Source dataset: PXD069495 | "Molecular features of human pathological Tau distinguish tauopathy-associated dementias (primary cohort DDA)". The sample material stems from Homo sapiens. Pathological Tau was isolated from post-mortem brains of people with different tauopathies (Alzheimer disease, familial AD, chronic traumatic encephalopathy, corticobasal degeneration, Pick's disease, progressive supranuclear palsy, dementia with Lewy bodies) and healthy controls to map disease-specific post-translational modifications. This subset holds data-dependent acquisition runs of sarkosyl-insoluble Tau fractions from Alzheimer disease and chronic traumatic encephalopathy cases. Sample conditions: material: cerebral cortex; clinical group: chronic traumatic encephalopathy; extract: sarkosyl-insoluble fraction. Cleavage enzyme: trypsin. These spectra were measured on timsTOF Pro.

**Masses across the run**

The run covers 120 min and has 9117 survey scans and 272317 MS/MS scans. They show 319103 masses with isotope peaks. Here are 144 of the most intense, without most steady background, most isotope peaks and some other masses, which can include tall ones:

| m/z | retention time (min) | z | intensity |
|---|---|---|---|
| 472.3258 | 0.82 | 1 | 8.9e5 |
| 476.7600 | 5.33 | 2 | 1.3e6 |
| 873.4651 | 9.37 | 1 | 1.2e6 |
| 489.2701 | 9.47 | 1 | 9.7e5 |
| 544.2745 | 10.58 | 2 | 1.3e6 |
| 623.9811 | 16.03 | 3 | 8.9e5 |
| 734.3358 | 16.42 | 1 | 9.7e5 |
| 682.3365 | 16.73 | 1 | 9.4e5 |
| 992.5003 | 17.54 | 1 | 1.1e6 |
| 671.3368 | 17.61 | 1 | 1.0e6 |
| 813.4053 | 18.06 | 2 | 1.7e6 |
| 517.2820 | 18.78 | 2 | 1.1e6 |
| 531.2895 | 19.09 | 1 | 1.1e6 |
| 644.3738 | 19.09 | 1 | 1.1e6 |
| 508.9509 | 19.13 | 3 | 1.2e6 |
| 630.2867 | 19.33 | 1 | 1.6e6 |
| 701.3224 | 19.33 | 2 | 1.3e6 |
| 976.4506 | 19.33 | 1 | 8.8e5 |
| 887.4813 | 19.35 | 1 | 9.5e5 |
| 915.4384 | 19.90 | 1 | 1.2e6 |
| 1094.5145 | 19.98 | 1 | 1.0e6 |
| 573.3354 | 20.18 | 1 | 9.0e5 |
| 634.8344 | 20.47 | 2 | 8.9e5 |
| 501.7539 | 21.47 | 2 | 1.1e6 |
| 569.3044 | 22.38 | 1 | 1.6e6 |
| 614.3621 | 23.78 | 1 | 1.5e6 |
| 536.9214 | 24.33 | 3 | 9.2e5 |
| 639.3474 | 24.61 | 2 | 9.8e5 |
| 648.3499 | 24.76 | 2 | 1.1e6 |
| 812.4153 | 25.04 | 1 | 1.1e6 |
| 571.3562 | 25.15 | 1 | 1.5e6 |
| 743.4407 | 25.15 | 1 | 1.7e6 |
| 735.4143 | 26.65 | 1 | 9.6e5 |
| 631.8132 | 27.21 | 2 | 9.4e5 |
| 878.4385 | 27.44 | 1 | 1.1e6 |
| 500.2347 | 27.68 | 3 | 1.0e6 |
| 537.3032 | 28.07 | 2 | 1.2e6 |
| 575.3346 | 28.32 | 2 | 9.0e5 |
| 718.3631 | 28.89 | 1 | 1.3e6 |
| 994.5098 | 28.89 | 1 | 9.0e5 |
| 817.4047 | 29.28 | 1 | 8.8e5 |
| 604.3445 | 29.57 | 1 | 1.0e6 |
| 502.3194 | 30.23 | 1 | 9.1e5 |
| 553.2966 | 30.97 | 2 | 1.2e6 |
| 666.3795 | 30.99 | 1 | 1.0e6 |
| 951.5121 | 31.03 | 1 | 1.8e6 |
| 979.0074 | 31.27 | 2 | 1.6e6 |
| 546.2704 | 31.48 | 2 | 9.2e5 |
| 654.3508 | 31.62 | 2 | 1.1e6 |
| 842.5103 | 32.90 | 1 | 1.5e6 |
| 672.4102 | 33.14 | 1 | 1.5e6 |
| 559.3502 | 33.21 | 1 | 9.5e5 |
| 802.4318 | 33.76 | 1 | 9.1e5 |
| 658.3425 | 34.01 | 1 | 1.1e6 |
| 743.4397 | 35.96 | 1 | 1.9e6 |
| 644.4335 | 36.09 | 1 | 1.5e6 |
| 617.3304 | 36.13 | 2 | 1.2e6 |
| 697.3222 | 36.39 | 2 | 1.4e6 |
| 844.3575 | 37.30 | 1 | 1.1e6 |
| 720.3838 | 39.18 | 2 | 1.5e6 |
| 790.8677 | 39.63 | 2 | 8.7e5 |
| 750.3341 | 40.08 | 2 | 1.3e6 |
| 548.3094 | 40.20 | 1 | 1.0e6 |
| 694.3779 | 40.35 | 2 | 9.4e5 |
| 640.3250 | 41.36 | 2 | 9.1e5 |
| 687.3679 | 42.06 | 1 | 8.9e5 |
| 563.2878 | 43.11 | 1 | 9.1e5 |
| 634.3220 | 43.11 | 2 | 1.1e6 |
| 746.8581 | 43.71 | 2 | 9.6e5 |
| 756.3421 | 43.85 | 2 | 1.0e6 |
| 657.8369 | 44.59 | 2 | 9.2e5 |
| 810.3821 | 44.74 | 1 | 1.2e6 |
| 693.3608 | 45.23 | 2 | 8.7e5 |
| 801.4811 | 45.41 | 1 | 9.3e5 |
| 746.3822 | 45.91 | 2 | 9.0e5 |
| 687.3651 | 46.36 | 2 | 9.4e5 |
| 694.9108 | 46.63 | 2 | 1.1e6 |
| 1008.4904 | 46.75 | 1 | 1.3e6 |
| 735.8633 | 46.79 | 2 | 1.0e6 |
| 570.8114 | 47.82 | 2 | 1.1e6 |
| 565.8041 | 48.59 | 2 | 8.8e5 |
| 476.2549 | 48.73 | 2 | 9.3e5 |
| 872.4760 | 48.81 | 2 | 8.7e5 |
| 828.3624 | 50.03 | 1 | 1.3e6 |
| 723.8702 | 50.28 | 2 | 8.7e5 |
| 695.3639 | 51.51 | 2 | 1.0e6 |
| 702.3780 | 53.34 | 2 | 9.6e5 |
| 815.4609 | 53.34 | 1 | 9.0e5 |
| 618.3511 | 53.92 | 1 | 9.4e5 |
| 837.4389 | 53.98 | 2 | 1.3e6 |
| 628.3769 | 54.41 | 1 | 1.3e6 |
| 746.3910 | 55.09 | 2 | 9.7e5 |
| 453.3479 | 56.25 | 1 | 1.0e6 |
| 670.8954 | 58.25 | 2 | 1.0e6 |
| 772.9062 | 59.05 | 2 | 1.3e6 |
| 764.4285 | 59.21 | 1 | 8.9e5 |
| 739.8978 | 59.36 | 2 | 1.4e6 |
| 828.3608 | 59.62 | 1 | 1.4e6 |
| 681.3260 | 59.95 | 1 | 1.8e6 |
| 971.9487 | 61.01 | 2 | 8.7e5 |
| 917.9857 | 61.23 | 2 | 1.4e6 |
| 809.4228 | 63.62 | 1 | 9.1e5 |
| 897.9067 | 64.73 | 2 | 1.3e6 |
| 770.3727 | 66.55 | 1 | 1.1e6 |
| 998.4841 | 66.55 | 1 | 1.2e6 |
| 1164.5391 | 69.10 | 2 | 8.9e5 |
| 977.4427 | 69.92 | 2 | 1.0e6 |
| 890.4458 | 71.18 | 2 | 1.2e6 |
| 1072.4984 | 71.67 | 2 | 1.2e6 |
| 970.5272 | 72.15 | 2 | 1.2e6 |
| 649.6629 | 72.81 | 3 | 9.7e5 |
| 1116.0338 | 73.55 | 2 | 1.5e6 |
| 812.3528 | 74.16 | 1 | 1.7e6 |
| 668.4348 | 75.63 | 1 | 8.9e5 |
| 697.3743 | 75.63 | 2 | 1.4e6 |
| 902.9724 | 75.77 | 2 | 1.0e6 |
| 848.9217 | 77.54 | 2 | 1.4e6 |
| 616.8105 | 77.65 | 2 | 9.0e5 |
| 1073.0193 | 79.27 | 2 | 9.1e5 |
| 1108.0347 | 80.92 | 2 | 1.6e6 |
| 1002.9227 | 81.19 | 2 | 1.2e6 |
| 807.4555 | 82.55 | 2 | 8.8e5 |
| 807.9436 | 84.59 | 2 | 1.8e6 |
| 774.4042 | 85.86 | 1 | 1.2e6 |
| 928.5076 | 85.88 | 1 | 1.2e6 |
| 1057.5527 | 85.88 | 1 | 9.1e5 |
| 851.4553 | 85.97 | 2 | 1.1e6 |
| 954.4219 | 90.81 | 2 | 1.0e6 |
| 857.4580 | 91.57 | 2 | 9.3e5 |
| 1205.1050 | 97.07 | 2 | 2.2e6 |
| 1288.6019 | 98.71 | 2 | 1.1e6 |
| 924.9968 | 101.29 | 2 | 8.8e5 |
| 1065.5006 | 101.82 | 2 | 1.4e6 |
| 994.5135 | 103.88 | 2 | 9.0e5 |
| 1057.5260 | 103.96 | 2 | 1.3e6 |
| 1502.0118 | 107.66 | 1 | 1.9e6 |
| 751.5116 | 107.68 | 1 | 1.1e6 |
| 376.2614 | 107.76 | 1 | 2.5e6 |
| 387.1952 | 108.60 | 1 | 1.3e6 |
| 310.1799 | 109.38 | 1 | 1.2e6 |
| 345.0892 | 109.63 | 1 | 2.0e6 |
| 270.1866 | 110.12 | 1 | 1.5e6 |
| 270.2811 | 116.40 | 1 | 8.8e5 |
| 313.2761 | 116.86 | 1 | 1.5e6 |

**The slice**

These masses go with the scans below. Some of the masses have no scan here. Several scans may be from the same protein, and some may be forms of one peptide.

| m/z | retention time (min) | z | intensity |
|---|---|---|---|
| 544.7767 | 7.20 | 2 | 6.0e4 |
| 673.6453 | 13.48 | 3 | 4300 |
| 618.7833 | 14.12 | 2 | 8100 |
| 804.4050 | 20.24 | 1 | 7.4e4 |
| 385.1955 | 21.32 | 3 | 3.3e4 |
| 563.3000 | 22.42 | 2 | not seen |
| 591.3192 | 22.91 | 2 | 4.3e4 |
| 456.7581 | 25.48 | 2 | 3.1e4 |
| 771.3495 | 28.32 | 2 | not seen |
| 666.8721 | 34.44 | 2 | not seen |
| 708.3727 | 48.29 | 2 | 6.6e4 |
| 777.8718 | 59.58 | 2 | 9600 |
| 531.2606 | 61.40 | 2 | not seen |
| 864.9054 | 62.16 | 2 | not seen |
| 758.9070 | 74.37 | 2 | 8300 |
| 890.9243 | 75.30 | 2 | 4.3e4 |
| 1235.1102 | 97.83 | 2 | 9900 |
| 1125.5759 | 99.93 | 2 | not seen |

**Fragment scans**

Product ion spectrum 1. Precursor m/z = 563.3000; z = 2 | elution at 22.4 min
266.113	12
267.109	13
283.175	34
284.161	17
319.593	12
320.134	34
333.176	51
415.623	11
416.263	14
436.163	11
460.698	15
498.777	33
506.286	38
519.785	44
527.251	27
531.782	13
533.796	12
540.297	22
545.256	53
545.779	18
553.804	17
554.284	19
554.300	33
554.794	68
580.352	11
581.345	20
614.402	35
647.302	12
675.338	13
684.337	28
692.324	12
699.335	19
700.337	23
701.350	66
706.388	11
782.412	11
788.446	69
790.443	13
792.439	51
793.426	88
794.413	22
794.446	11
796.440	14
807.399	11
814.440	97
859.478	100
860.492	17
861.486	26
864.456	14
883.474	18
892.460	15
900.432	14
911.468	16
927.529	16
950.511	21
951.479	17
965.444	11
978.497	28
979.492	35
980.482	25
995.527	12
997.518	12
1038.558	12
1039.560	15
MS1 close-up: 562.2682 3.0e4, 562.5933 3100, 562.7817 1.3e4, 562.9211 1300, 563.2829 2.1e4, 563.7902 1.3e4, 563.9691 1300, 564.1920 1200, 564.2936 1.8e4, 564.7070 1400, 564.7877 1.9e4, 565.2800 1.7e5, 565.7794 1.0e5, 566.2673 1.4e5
Labelled peaks:
b2: 267.109
b3-H2O: 320.134
y4: 416.263
y9^2: 498.777
prec-H2O^2: 554.284
y6: 614.402
b6-H2O: 692.324
y7: 788.446
y8: 859.478
b9: 951.479
Candidate peptides:
1) EHAC(pam)VVAGLR (prob. 99%)
Protein: Prostamide/prostaglandin F synthase (PRXL2B, Q8TBF2)

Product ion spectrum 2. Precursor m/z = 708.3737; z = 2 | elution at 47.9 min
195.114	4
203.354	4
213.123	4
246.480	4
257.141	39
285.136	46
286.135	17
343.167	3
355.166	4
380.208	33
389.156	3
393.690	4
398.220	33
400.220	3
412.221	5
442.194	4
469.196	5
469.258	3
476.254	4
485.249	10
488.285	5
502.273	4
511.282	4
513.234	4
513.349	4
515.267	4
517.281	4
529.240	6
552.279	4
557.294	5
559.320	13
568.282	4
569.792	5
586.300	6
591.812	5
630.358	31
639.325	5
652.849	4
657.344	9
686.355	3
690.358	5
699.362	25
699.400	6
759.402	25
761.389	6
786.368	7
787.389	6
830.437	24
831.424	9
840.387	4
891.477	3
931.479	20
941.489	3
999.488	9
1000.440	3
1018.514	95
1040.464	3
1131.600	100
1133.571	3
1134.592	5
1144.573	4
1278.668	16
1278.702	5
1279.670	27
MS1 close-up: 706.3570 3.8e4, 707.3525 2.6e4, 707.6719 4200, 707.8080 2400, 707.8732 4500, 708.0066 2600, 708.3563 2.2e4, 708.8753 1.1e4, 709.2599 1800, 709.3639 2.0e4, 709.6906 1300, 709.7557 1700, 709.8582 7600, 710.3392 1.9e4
Labelled peaks:
a2: 257.141
b2: 285.136
y7^2: 380.208
b7^2: 393.690
b3: 398.220
y3-NH3: 400.220
b4: 485.249
y4: 488.285
y11-H2O^2: 557.294
y5: 559.320
b5-H2O: 568.282
b5: 586.300
y6: 630.358
b6-H2O: 639.325
b6: 657.344
prec-H2O^2: 699.362
y7: 759.402
b7: 786.368
y8: 830.437
y9: 931.479
b10: 999.488
y10: 1018.514
y11: 1131.600
y12: 1278.668
Candidate peptides:
1) HFLSTAEAAALER (prob. 99%)
Protein: Isoform 2 of YjeF N-terminal domain-containing protein 3 (YJEFN3, A6XGL0-2)

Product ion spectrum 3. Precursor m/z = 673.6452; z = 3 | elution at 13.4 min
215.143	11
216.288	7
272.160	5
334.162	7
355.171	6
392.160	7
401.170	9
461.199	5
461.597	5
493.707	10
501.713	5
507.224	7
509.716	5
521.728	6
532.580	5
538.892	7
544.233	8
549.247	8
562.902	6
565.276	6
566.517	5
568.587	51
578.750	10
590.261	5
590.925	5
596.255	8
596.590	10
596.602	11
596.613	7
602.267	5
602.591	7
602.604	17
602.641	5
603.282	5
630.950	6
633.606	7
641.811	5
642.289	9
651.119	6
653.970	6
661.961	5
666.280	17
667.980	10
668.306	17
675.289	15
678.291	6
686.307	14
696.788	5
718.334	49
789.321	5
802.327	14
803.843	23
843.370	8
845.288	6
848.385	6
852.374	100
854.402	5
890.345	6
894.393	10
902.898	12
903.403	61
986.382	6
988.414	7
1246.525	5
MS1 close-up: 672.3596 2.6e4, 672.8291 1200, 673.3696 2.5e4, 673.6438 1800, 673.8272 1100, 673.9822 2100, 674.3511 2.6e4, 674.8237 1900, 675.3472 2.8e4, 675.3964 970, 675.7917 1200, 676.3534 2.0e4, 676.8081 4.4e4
Labelled peaks:
b2: 215.143
y8^2: 509.716
y16^3: 602.267
b13-H2O^2: 642.289
prec-NH3^3: 667.980
y11^2: 678.291
y5: 718.334
y14^2: 803.843
y15-H2O^2: 843.370
y15^2: 852.374
y16-NH3^2: 894.393
y16^2: 902.898
y7: 903.403
Candidate peptides:
1) TLTPGGHAEHDGQPYC(pam)HK (prob. 90%)
Protein: Cysteine-rich protein 2 (CRIP2, P52943)

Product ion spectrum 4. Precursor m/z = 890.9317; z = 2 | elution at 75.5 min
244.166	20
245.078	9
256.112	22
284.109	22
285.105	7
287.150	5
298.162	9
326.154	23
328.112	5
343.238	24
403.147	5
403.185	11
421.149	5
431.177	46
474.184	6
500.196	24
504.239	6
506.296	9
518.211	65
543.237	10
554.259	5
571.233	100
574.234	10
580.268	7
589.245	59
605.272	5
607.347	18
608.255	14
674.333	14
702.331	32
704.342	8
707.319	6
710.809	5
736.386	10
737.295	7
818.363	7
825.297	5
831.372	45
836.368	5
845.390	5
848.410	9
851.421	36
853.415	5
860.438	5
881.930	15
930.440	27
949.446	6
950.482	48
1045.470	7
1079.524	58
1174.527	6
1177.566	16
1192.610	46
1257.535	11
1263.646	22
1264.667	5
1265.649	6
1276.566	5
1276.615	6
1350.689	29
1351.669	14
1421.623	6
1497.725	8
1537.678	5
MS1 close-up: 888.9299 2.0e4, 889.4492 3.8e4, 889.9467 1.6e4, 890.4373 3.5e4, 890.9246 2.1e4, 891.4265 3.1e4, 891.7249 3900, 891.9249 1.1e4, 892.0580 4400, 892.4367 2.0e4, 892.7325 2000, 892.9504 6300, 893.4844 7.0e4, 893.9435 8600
Labelled peaks: no ion series assigned
Candidate peptides: unassigned

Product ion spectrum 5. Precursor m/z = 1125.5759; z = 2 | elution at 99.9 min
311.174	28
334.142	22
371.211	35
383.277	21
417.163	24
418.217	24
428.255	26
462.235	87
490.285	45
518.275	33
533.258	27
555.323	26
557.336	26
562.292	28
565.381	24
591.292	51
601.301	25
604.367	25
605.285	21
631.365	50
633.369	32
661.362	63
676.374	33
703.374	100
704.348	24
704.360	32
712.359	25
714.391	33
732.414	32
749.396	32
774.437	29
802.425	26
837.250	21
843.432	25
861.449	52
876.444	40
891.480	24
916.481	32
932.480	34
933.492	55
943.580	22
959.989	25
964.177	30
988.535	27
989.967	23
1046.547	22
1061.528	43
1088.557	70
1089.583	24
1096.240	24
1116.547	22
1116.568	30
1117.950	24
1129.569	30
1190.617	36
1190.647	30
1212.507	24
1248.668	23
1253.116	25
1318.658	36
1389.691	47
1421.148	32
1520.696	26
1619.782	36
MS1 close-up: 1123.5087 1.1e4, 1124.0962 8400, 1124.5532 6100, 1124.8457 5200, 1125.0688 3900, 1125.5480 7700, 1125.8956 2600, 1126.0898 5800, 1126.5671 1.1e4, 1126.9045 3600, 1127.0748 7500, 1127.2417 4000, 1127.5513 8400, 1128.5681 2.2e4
Labelled peaks:
y4: 462.235
b4: 518.275
b5: 631.365
y6: 703.374
b6-H2O: 714.391
b6: 732.414
b7-H2O: 843.432
b7: 861.449
y8: 916.481
b8: 932.480
y17^2: 959.989
b9: 1061.528
y10: 1088.557
prec-H2O^2: 1116.568
y12: 1318.658
y13: 1389.691
y15: 1619.782
Candidate peptides:
1) FLAWLTEAETTANVLQDATR (prob. 99%)
Protein: Dystrophin (DMD, P11532)

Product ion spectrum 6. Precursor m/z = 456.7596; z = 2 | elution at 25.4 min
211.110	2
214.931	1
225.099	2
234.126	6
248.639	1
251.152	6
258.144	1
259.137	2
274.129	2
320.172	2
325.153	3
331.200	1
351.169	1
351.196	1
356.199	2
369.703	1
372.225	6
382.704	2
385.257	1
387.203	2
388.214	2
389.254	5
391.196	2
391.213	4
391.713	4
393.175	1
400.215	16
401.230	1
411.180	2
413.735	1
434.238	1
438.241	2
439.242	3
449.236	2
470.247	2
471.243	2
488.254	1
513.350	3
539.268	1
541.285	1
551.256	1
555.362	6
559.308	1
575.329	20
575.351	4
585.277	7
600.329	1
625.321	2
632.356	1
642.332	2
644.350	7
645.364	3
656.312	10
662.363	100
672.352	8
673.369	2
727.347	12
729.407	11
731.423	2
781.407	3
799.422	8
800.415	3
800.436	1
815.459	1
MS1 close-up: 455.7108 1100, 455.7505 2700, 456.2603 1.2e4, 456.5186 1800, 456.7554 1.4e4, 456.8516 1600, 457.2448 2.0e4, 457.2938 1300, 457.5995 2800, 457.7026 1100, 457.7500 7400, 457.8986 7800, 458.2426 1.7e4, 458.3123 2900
Labelled peaks:
int. HS: 225.099
b2: 251.152
y2-NH3: 259.137
b3-H2O: 320.172
b6^2: 369.703
y3-NH3: 372.225
int. SWL: 387.203
y3: 389.254
y6-H2O^2: 391.213
y6^2: 400.215
int. HSW: 411.180
int. SWLT: 488.254
y4: 575.329
y5-H2O: 644.350
y5: 662.363
y6-H2O: 781.407
y6: 799.422
Candidate peptides:
1) IHSWLTR (prob. 90%)
2) LHSWITR (prob. 10%)
Protein: Dystrophin (DMD, P11532) (or a close relative)

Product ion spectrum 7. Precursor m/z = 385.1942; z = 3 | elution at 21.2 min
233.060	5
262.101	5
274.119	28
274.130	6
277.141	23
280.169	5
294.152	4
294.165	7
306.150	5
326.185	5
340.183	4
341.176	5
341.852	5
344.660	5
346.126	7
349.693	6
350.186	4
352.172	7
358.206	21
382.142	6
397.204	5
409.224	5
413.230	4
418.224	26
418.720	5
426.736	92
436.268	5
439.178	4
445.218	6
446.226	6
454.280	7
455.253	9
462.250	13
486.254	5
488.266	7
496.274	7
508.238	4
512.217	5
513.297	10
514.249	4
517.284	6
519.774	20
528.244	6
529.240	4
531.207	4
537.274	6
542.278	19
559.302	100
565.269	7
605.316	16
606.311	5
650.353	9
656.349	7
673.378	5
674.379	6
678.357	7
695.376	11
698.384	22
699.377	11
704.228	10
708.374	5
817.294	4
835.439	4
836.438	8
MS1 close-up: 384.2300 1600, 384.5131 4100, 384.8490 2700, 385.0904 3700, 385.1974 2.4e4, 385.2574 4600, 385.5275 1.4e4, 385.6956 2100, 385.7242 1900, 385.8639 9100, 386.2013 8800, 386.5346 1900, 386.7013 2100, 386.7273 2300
Labelled peaks:
a2: 274.119
y5-NH3^2: 349.693
y5^2: 358.206
y6-NH3^2: 418.224
y6^2: 426.736
b3: 439.178
y3-NH3: 445.218
y3: 462.250
y7^2: 519.774
y4-NH3: 542.278
y4: 559.302
int. HRPC(pam): 565.269
y5-NH3: 698.384
y6-NH3: 835.439
Candidate peptides:
1) DWHRPC(pam)LR (prob. 99%)
Protein: Cysteine-rich protein 2 (CRIP2, P52943)

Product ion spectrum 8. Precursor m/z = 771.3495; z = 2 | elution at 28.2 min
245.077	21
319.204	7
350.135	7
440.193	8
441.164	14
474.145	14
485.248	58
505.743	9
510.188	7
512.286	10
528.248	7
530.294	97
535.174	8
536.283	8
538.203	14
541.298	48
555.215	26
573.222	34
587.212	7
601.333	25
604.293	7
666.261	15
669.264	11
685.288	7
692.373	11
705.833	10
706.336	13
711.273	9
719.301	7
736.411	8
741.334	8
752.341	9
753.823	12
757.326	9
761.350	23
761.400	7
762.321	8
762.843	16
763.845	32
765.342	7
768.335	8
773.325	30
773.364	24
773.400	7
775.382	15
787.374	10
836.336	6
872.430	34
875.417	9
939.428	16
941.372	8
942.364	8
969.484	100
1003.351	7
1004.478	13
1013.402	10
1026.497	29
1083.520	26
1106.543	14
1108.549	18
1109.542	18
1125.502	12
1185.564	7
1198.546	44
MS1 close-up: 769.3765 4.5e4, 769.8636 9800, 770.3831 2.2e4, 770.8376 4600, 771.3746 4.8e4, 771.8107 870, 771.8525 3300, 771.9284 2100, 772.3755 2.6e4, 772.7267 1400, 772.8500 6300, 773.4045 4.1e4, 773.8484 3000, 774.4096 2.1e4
Labelled peaks:
b2: 245.077
y3: 319.204
b4-H2O: 441.164
y10^2: 485.248
y6-H2O: 512.286
y6: 530.294
b6-H2O: 555.215
b6: 573.222
y7: 601.333
prec-NH3^2: 762.843
y8: 775.382
y9: 872.430
b9: 941.372
y10: 969.484
y11: 1026.497
y12: 1083.520
y13: 1198.546
Candidate peptides:
1) DEVDGGPPC(pam)APGGTAK (prob. 99%)
Protein: Cell cycle control protein 50A (TMEM30A, Q9NV96)

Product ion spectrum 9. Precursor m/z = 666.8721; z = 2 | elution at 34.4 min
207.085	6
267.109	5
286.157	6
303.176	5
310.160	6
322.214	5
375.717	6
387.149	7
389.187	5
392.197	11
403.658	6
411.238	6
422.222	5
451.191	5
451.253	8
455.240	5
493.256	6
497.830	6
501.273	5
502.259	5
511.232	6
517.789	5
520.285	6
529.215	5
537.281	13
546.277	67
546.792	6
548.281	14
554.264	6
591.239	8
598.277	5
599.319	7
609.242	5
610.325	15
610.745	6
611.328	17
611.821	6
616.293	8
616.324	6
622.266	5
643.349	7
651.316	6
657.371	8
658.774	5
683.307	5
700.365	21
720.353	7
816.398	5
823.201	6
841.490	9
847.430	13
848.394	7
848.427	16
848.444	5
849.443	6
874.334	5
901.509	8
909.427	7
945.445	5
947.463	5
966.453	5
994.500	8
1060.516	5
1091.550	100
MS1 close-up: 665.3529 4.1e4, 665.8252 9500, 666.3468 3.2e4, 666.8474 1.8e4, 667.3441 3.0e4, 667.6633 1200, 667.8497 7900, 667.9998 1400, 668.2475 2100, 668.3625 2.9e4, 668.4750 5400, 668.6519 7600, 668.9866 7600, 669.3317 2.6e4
Labelled peaks:
b3-NH3: 322.214
int. PFF: 392.197
b9-H2O^2: 520.285
y9-H2O^2: 537.281
y9^2: 546.277
y10^2: 610.325
y6: 700.365
y7: 847.430
y8: 994.500
y9: 1091.550
Candidate peptides:
1) IKPFFHSLSEK (prob. 99%)
Protein: Thioredoxin (TXN, P10599)

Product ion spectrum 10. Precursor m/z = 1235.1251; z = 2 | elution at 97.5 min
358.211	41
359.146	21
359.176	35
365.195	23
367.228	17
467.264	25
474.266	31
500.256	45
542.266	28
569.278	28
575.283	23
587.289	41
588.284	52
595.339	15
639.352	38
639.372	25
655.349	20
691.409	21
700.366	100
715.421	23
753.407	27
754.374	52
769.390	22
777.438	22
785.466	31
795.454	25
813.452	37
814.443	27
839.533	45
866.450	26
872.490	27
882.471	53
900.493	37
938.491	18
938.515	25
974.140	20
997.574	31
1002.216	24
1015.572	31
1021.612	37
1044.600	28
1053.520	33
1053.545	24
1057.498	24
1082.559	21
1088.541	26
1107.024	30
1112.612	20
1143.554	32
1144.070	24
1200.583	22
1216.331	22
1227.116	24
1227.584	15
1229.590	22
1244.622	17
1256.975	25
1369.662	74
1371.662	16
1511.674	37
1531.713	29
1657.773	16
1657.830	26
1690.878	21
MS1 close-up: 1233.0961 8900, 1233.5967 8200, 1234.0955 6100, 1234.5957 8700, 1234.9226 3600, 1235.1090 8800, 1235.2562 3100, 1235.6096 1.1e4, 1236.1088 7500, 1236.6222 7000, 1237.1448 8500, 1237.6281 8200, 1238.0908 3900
Labelled peaks:
b3: 359.176
int. HNL: 365.195
b5-H2O: 569.278
b5: 587.289
y5: 639.352
b6: 700.366
y6: 754.374
a7: 785.466
b7-H2O: 795.454
b7: 813.452
a8: 872.490
b8-H2O: 882.471
b8: 900.493
y8: 938.515
y9: 1053.520
y10: 1227.584
y12: 1369.662
Candidate peptides:
1) ALC(pam)LDLLSLSAAC(pam)DALDQHNLK (prob. 99%)
Protein: Dystrophin (DMD, P11532)

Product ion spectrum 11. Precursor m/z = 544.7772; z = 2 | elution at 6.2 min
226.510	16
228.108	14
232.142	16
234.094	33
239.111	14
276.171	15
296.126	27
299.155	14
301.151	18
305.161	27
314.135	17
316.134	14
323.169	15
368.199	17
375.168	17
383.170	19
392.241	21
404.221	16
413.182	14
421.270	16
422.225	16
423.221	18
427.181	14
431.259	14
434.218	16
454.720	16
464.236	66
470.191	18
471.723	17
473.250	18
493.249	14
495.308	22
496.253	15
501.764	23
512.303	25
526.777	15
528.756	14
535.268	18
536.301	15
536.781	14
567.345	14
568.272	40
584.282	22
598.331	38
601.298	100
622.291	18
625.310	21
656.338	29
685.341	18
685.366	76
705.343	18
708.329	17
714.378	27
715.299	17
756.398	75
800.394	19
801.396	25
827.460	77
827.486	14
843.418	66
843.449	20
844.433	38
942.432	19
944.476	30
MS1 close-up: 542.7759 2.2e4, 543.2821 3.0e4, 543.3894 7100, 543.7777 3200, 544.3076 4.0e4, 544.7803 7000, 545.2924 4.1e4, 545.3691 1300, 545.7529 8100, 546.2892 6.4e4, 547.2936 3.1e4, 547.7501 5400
Labelled peaks:
a2: 234.094
y5^2: 301.151
b3: 375.168
y4: 464.236
b8^2: 471.723
y5: 601.298
b5: 625.310
y6: 714.378
y7: 827.460
b8: 942.432
Candidate peptides:
1) SC(pam)LIHTSEK (prob. 95%)
Protein: Zinc transporter ZIP6 (SLC39A6, Q13433)

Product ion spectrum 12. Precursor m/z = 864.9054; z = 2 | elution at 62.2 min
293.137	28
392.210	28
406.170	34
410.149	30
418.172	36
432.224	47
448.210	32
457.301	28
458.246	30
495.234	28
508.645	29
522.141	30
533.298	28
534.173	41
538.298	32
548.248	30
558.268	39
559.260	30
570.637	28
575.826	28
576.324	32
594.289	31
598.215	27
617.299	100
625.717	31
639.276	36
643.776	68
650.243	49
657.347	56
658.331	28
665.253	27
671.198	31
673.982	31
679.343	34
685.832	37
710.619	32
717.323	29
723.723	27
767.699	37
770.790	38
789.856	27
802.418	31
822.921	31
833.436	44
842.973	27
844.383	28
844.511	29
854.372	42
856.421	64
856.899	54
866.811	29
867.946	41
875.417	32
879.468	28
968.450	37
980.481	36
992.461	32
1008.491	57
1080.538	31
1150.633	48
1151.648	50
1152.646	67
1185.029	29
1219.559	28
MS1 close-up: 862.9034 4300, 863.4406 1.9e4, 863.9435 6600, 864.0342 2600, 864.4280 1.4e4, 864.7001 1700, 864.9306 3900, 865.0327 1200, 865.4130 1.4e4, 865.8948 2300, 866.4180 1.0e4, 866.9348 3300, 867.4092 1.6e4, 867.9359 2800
Labelled peaks:
b3-NH3: 406.170
y3: 432.224
y5: 617.299
b5: 639.276
y10: 1219.559
Candidate peptides:
1) QFFSEVC(pam)SLGQQER (prob. 90%)
Protein: CDP-diacylglycerol--glycerol-3-phosphate 3-phosphatidyltransferase, mitochondrial (PGS1, Q32NB8)

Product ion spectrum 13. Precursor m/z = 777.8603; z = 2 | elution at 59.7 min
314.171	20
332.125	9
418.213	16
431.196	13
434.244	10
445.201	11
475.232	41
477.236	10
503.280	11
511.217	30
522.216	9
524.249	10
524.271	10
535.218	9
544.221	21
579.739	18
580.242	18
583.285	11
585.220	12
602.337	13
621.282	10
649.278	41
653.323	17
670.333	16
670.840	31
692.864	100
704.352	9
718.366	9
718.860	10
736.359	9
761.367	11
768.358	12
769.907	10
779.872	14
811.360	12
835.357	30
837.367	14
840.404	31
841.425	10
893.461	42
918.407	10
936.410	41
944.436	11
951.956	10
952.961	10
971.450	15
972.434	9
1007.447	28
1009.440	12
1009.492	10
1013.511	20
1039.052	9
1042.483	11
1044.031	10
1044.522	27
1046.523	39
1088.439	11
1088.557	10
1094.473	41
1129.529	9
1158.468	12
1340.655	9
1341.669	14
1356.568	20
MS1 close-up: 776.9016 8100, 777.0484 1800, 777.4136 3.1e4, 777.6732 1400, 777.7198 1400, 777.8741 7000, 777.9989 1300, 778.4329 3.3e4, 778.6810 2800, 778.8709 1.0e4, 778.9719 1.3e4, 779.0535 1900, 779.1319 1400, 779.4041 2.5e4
Labelled peaks:
b3: 314.171
y3: 418.213
y4: 475.232
y10^2: 621.282
y5: 649.278
y6: 835.357
y7: 936.410
y8: 1007.447
y9: 1094.473
y11: 1356.568
Candidate peptides:
1) VVDFSATWC(pam)GPC(pam)K (prob. 99%)
Protein: Thioredoxin (TXN, P10599)

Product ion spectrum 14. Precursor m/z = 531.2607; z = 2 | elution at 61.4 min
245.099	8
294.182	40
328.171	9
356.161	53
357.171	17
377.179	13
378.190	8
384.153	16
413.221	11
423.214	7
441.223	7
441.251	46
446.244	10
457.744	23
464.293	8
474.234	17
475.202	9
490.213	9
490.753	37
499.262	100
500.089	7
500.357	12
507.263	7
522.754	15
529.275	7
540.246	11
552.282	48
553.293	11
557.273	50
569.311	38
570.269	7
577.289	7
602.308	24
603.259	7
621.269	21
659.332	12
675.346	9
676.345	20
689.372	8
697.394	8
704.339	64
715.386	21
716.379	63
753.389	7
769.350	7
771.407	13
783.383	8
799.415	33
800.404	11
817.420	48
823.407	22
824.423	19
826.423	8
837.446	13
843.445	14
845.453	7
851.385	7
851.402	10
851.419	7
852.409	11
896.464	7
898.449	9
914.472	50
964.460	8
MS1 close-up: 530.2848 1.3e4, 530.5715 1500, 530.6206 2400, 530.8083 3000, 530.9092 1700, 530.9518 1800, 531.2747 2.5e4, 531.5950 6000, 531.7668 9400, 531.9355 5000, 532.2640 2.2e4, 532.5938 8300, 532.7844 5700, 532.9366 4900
Labelled peaks:
b2: 245.099
y2: 294.182
y3: 441.251
y7^2: 457.744
int. PTFQ: 474.234
b4-H2O: 475.202
prec-CH4SO^2: 499.262
prec-NH3^2: 522.754
y4-NH3: 552.282
b5-CH4SO: 557.273
y4: 569.311
int. FQFF: 570.269
b5-H2O: 603.259
b5: 621.269
b6-CH4SO: 704.339
y5: 716.379
y6-H2O: 799.415
y6-NH3: 800.404
y6: 817.420
y7-H2O: 896.464
y7: 914.472
Candidate peptides:
1) M(ox)PTFQFFK (prob. 99%)
Protein: Thioredoxin (TXN, P10599)

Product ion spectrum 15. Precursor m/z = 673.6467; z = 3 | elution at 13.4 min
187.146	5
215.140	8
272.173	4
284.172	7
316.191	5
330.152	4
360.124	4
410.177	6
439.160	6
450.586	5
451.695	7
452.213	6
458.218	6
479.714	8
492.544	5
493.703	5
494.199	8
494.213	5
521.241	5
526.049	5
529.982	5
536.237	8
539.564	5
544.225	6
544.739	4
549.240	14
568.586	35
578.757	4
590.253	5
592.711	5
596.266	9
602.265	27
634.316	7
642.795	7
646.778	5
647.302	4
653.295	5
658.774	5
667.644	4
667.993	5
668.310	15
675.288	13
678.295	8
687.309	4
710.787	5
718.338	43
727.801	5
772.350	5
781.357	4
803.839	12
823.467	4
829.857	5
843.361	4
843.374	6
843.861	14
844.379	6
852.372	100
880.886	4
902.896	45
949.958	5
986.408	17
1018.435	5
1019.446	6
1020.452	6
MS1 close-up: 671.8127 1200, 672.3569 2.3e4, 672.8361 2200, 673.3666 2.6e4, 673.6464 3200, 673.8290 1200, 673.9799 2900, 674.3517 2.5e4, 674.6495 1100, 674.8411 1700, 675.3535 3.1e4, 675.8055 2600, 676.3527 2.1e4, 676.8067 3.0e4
Same precursor as scan 3 and at about the same time. The peaks in common include scan 3's b2, y5, y11^2, y14^2, y15^2, y16^2 and y16^3.
Labelled peaks:
a2: 187.146
b2: 215.140
y2: 284.172
b3: 316.191
int. EHDG: 439.160
y7^2: 452.213
y3: 458.218
int. PGGHAE: 549.240
y15^3: 568.586
y16^3: 602.265
b13-NH3^2: 642.795
prec-H2O^3: 667.644
y11^2: 678.295
y5: 718.338
b15-H2O^2: 772.350
b15^2: 781.357
y14^2: 803.839
y15-H2O^2: 843.361
y15-NH3^2: 843.861
y15^2: 852.372
y16^2: 902.896
y8: 1018.435
y8 M+1: 1019.446
y8 M+2: 1020.452
Candidate peptides:
1) TLTPGGHAEHDGQPYC(pam)HK (prob. 99%)
Protein: Cysteine-rich protein 2 (CRIP2, P52943)

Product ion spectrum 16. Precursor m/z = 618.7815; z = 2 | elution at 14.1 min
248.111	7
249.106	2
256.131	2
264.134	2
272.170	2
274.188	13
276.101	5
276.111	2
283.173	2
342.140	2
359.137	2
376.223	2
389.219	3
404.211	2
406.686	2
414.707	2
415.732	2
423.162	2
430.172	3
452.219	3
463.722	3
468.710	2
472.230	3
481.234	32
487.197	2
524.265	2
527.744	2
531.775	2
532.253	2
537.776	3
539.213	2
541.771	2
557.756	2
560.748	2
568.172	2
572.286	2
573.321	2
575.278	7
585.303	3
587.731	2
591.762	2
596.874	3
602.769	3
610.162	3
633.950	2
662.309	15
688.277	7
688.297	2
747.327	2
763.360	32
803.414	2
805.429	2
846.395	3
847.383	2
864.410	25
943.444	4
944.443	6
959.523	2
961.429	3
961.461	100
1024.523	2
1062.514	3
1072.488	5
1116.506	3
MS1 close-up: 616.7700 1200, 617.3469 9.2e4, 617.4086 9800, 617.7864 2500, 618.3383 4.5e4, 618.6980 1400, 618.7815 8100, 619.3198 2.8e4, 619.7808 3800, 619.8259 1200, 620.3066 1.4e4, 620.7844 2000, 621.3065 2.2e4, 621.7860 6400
Labelled peaks:
y2: 274.188
b2: 276.101
y3: 389.219
y9-H2O^2: 472.230
y9^2: 481.234
y5: 575.278
y6: 662.309
y7: 763.360
y8-H2O: 846.395
y8-NH3: 847.383
y8: 864.410
y9-H2O: 943.444
y9-NH3: 944.443
y9: 961.461
y10: 1062.514
Candidate peptides:
1) C(pam)TPTTSGEDVR (prob. 99%)
Protein: Dystrophin (DMD, P11532)

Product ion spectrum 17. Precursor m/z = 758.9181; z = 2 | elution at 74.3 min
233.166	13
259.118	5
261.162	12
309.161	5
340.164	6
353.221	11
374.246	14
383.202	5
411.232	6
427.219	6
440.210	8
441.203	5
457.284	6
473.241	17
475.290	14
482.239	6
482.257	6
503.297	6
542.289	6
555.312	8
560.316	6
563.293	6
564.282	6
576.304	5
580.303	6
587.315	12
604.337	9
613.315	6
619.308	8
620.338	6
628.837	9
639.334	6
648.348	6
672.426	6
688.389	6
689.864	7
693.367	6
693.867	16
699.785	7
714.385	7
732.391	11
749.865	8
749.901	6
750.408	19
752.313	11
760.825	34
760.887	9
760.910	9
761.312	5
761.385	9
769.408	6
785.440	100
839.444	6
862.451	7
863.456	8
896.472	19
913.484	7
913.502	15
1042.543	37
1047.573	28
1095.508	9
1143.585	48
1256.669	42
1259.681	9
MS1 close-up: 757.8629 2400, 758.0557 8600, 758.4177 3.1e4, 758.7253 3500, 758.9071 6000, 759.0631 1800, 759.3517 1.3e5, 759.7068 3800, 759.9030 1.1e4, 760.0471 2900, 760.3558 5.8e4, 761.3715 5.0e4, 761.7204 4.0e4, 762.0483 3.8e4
Labelled peaks:
a2: 233.166
b2: 261.162
b3: 374.246
b4-H2O: 457.284
b4: 475.290
y10-H2O^2: 563.293
b5: 604.337
y11-NH3^2: 620.338
y11^2: 628.837
int. PLEGLE: 639.334
y6: 688.389
y12-H2O^2: 693.367
y12-NH3^2: 693.867
b6-H2O: 714.385
b6: 732.391
prec-H2O^2: 749.901
prec-NH3^2: 750.408
y7: 785.440
y8-NH3: 896.472
y8: 913.502
y9: 1042.543
y10: 1143.585
y11: 1256.669
Candidate peptides:
1) IFLTEQPLEGLEK (prob. 99%)
Protein: Dystrophin (DMD, P11532)

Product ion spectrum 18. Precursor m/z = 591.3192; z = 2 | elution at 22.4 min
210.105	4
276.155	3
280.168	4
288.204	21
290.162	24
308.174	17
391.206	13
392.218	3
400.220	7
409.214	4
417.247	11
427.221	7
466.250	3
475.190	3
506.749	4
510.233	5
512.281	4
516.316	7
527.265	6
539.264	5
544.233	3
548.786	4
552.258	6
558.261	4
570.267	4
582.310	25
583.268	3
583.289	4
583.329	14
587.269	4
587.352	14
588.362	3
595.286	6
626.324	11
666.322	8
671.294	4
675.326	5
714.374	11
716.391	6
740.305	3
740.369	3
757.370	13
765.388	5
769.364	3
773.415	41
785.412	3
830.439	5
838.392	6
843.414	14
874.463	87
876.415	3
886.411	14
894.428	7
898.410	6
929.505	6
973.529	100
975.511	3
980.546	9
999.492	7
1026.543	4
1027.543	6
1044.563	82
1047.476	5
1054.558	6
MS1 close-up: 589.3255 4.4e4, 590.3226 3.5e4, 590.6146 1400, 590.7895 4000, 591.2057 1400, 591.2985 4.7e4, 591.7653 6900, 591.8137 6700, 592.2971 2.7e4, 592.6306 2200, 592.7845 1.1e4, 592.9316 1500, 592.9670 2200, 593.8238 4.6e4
Labelled peaks:
y2: 288.204
b3-H2O: 290.162
b3: 308.174
b4-H2O: 391.206
y3-NH3: 400.220
b4: 409.214
y3: 417.247
y4: 516.316
prec-H2O^2: 582.310
y5: 587.352
b6: 595.286
b7: 666.322
y6: 716.391
b8: 765.388
y7: 773.415
y8: 874.463
b9-H2O: 876.415
b9: 894.428
y9: 973.529
y10-H2O: 1026.543
y10-NH3: 1027.543
y10: 1044.563
Candidate peptides:
1) HAVTGEAVELR (prob. 99%)
Protein: Prostamide/prostaglandin F synthase (PRXL2B, Q8TBF2)

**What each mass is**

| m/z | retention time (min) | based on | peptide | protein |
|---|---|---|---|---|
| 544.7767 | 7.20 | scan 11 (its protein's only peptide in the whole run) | SC(pam)LIHTSEK | SLC39A6 (rests on one peptide) |
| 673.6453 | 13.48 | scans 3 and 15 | TLTPGGHAEHDGQPYC(pam)HK | CRIP2 |
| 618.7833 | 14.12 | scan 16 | C(pam)TPTTSGEDVR | DMD |
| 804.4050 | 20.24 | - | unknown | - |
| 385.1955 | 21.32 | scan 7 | DWHRPC(pam)LR | CRIP2 |
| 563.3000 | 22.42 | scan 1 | EHAC(pam)VVAGLR | PRXL2B |
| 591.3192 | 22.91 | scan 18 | HAVTGEAVELR | PRXL2B |
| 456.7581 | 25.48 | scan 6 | IHSWLTR | DMD (or a close relative) |
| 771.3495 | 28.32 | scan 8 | DEVDGGPPC(pam)APGGTAK | TMEM30A |
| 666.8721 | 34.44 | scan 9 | IKPFFHSLSEK | TXN |
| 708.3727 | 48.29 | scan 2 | HFLSTAEAAALER | YJEFN3 |
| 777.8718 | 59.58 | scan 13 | VVDFSATWC(pam)GPC(pam)K | TXN |
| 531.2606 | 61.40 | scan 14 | M(ox)PTFQFFK | TXN |
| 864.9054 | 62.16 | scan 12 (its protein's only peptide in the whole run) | QFFSEVC(pam)SLGQQER | PGS1 (rests on one peptide) |
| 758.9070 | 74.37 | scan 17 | IFLTEQPLEGLEK | DMD |
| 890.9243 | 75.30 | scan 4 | unknown | - |
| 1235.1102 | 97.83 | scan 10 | ALC(pam)LDLLSLSAAC(pam)DALDQHNLK | DMD |
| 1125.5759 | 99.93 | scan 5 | FLAWLTEAETTANVLQDATR | DMD |

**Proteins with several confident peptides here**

- Scans 1 and 18: 2 peptides of Prostamide/prostaglandin F synthase (PRXL2B, Q8TBF2). These scans cover residues 16-26 and 31-40 of its 198 residues.
- Scans 3, 7 and 15: 2 peptides of Cysteine-rich protein 2 (CRIP2, P52943). These scans cover residues 145-152 and 159-176 of its 208 residues.
- Scans 5, 6, 10, 16 and 17: 5 peptides of Dystrophin (DMD, P11532). These scans cover residues 731-737, 2701-2720, 2871-2883, 3118-3139 and 3360-3370 of its 3685 residues. 1 of the peptides could also come from a close relative.
- Scans 9, 13 and 14: 3 peptides of Thioredoxin (TXN, P10599). These scans cover residues 24-36, 38-48 and 74-81 of its 105 residues.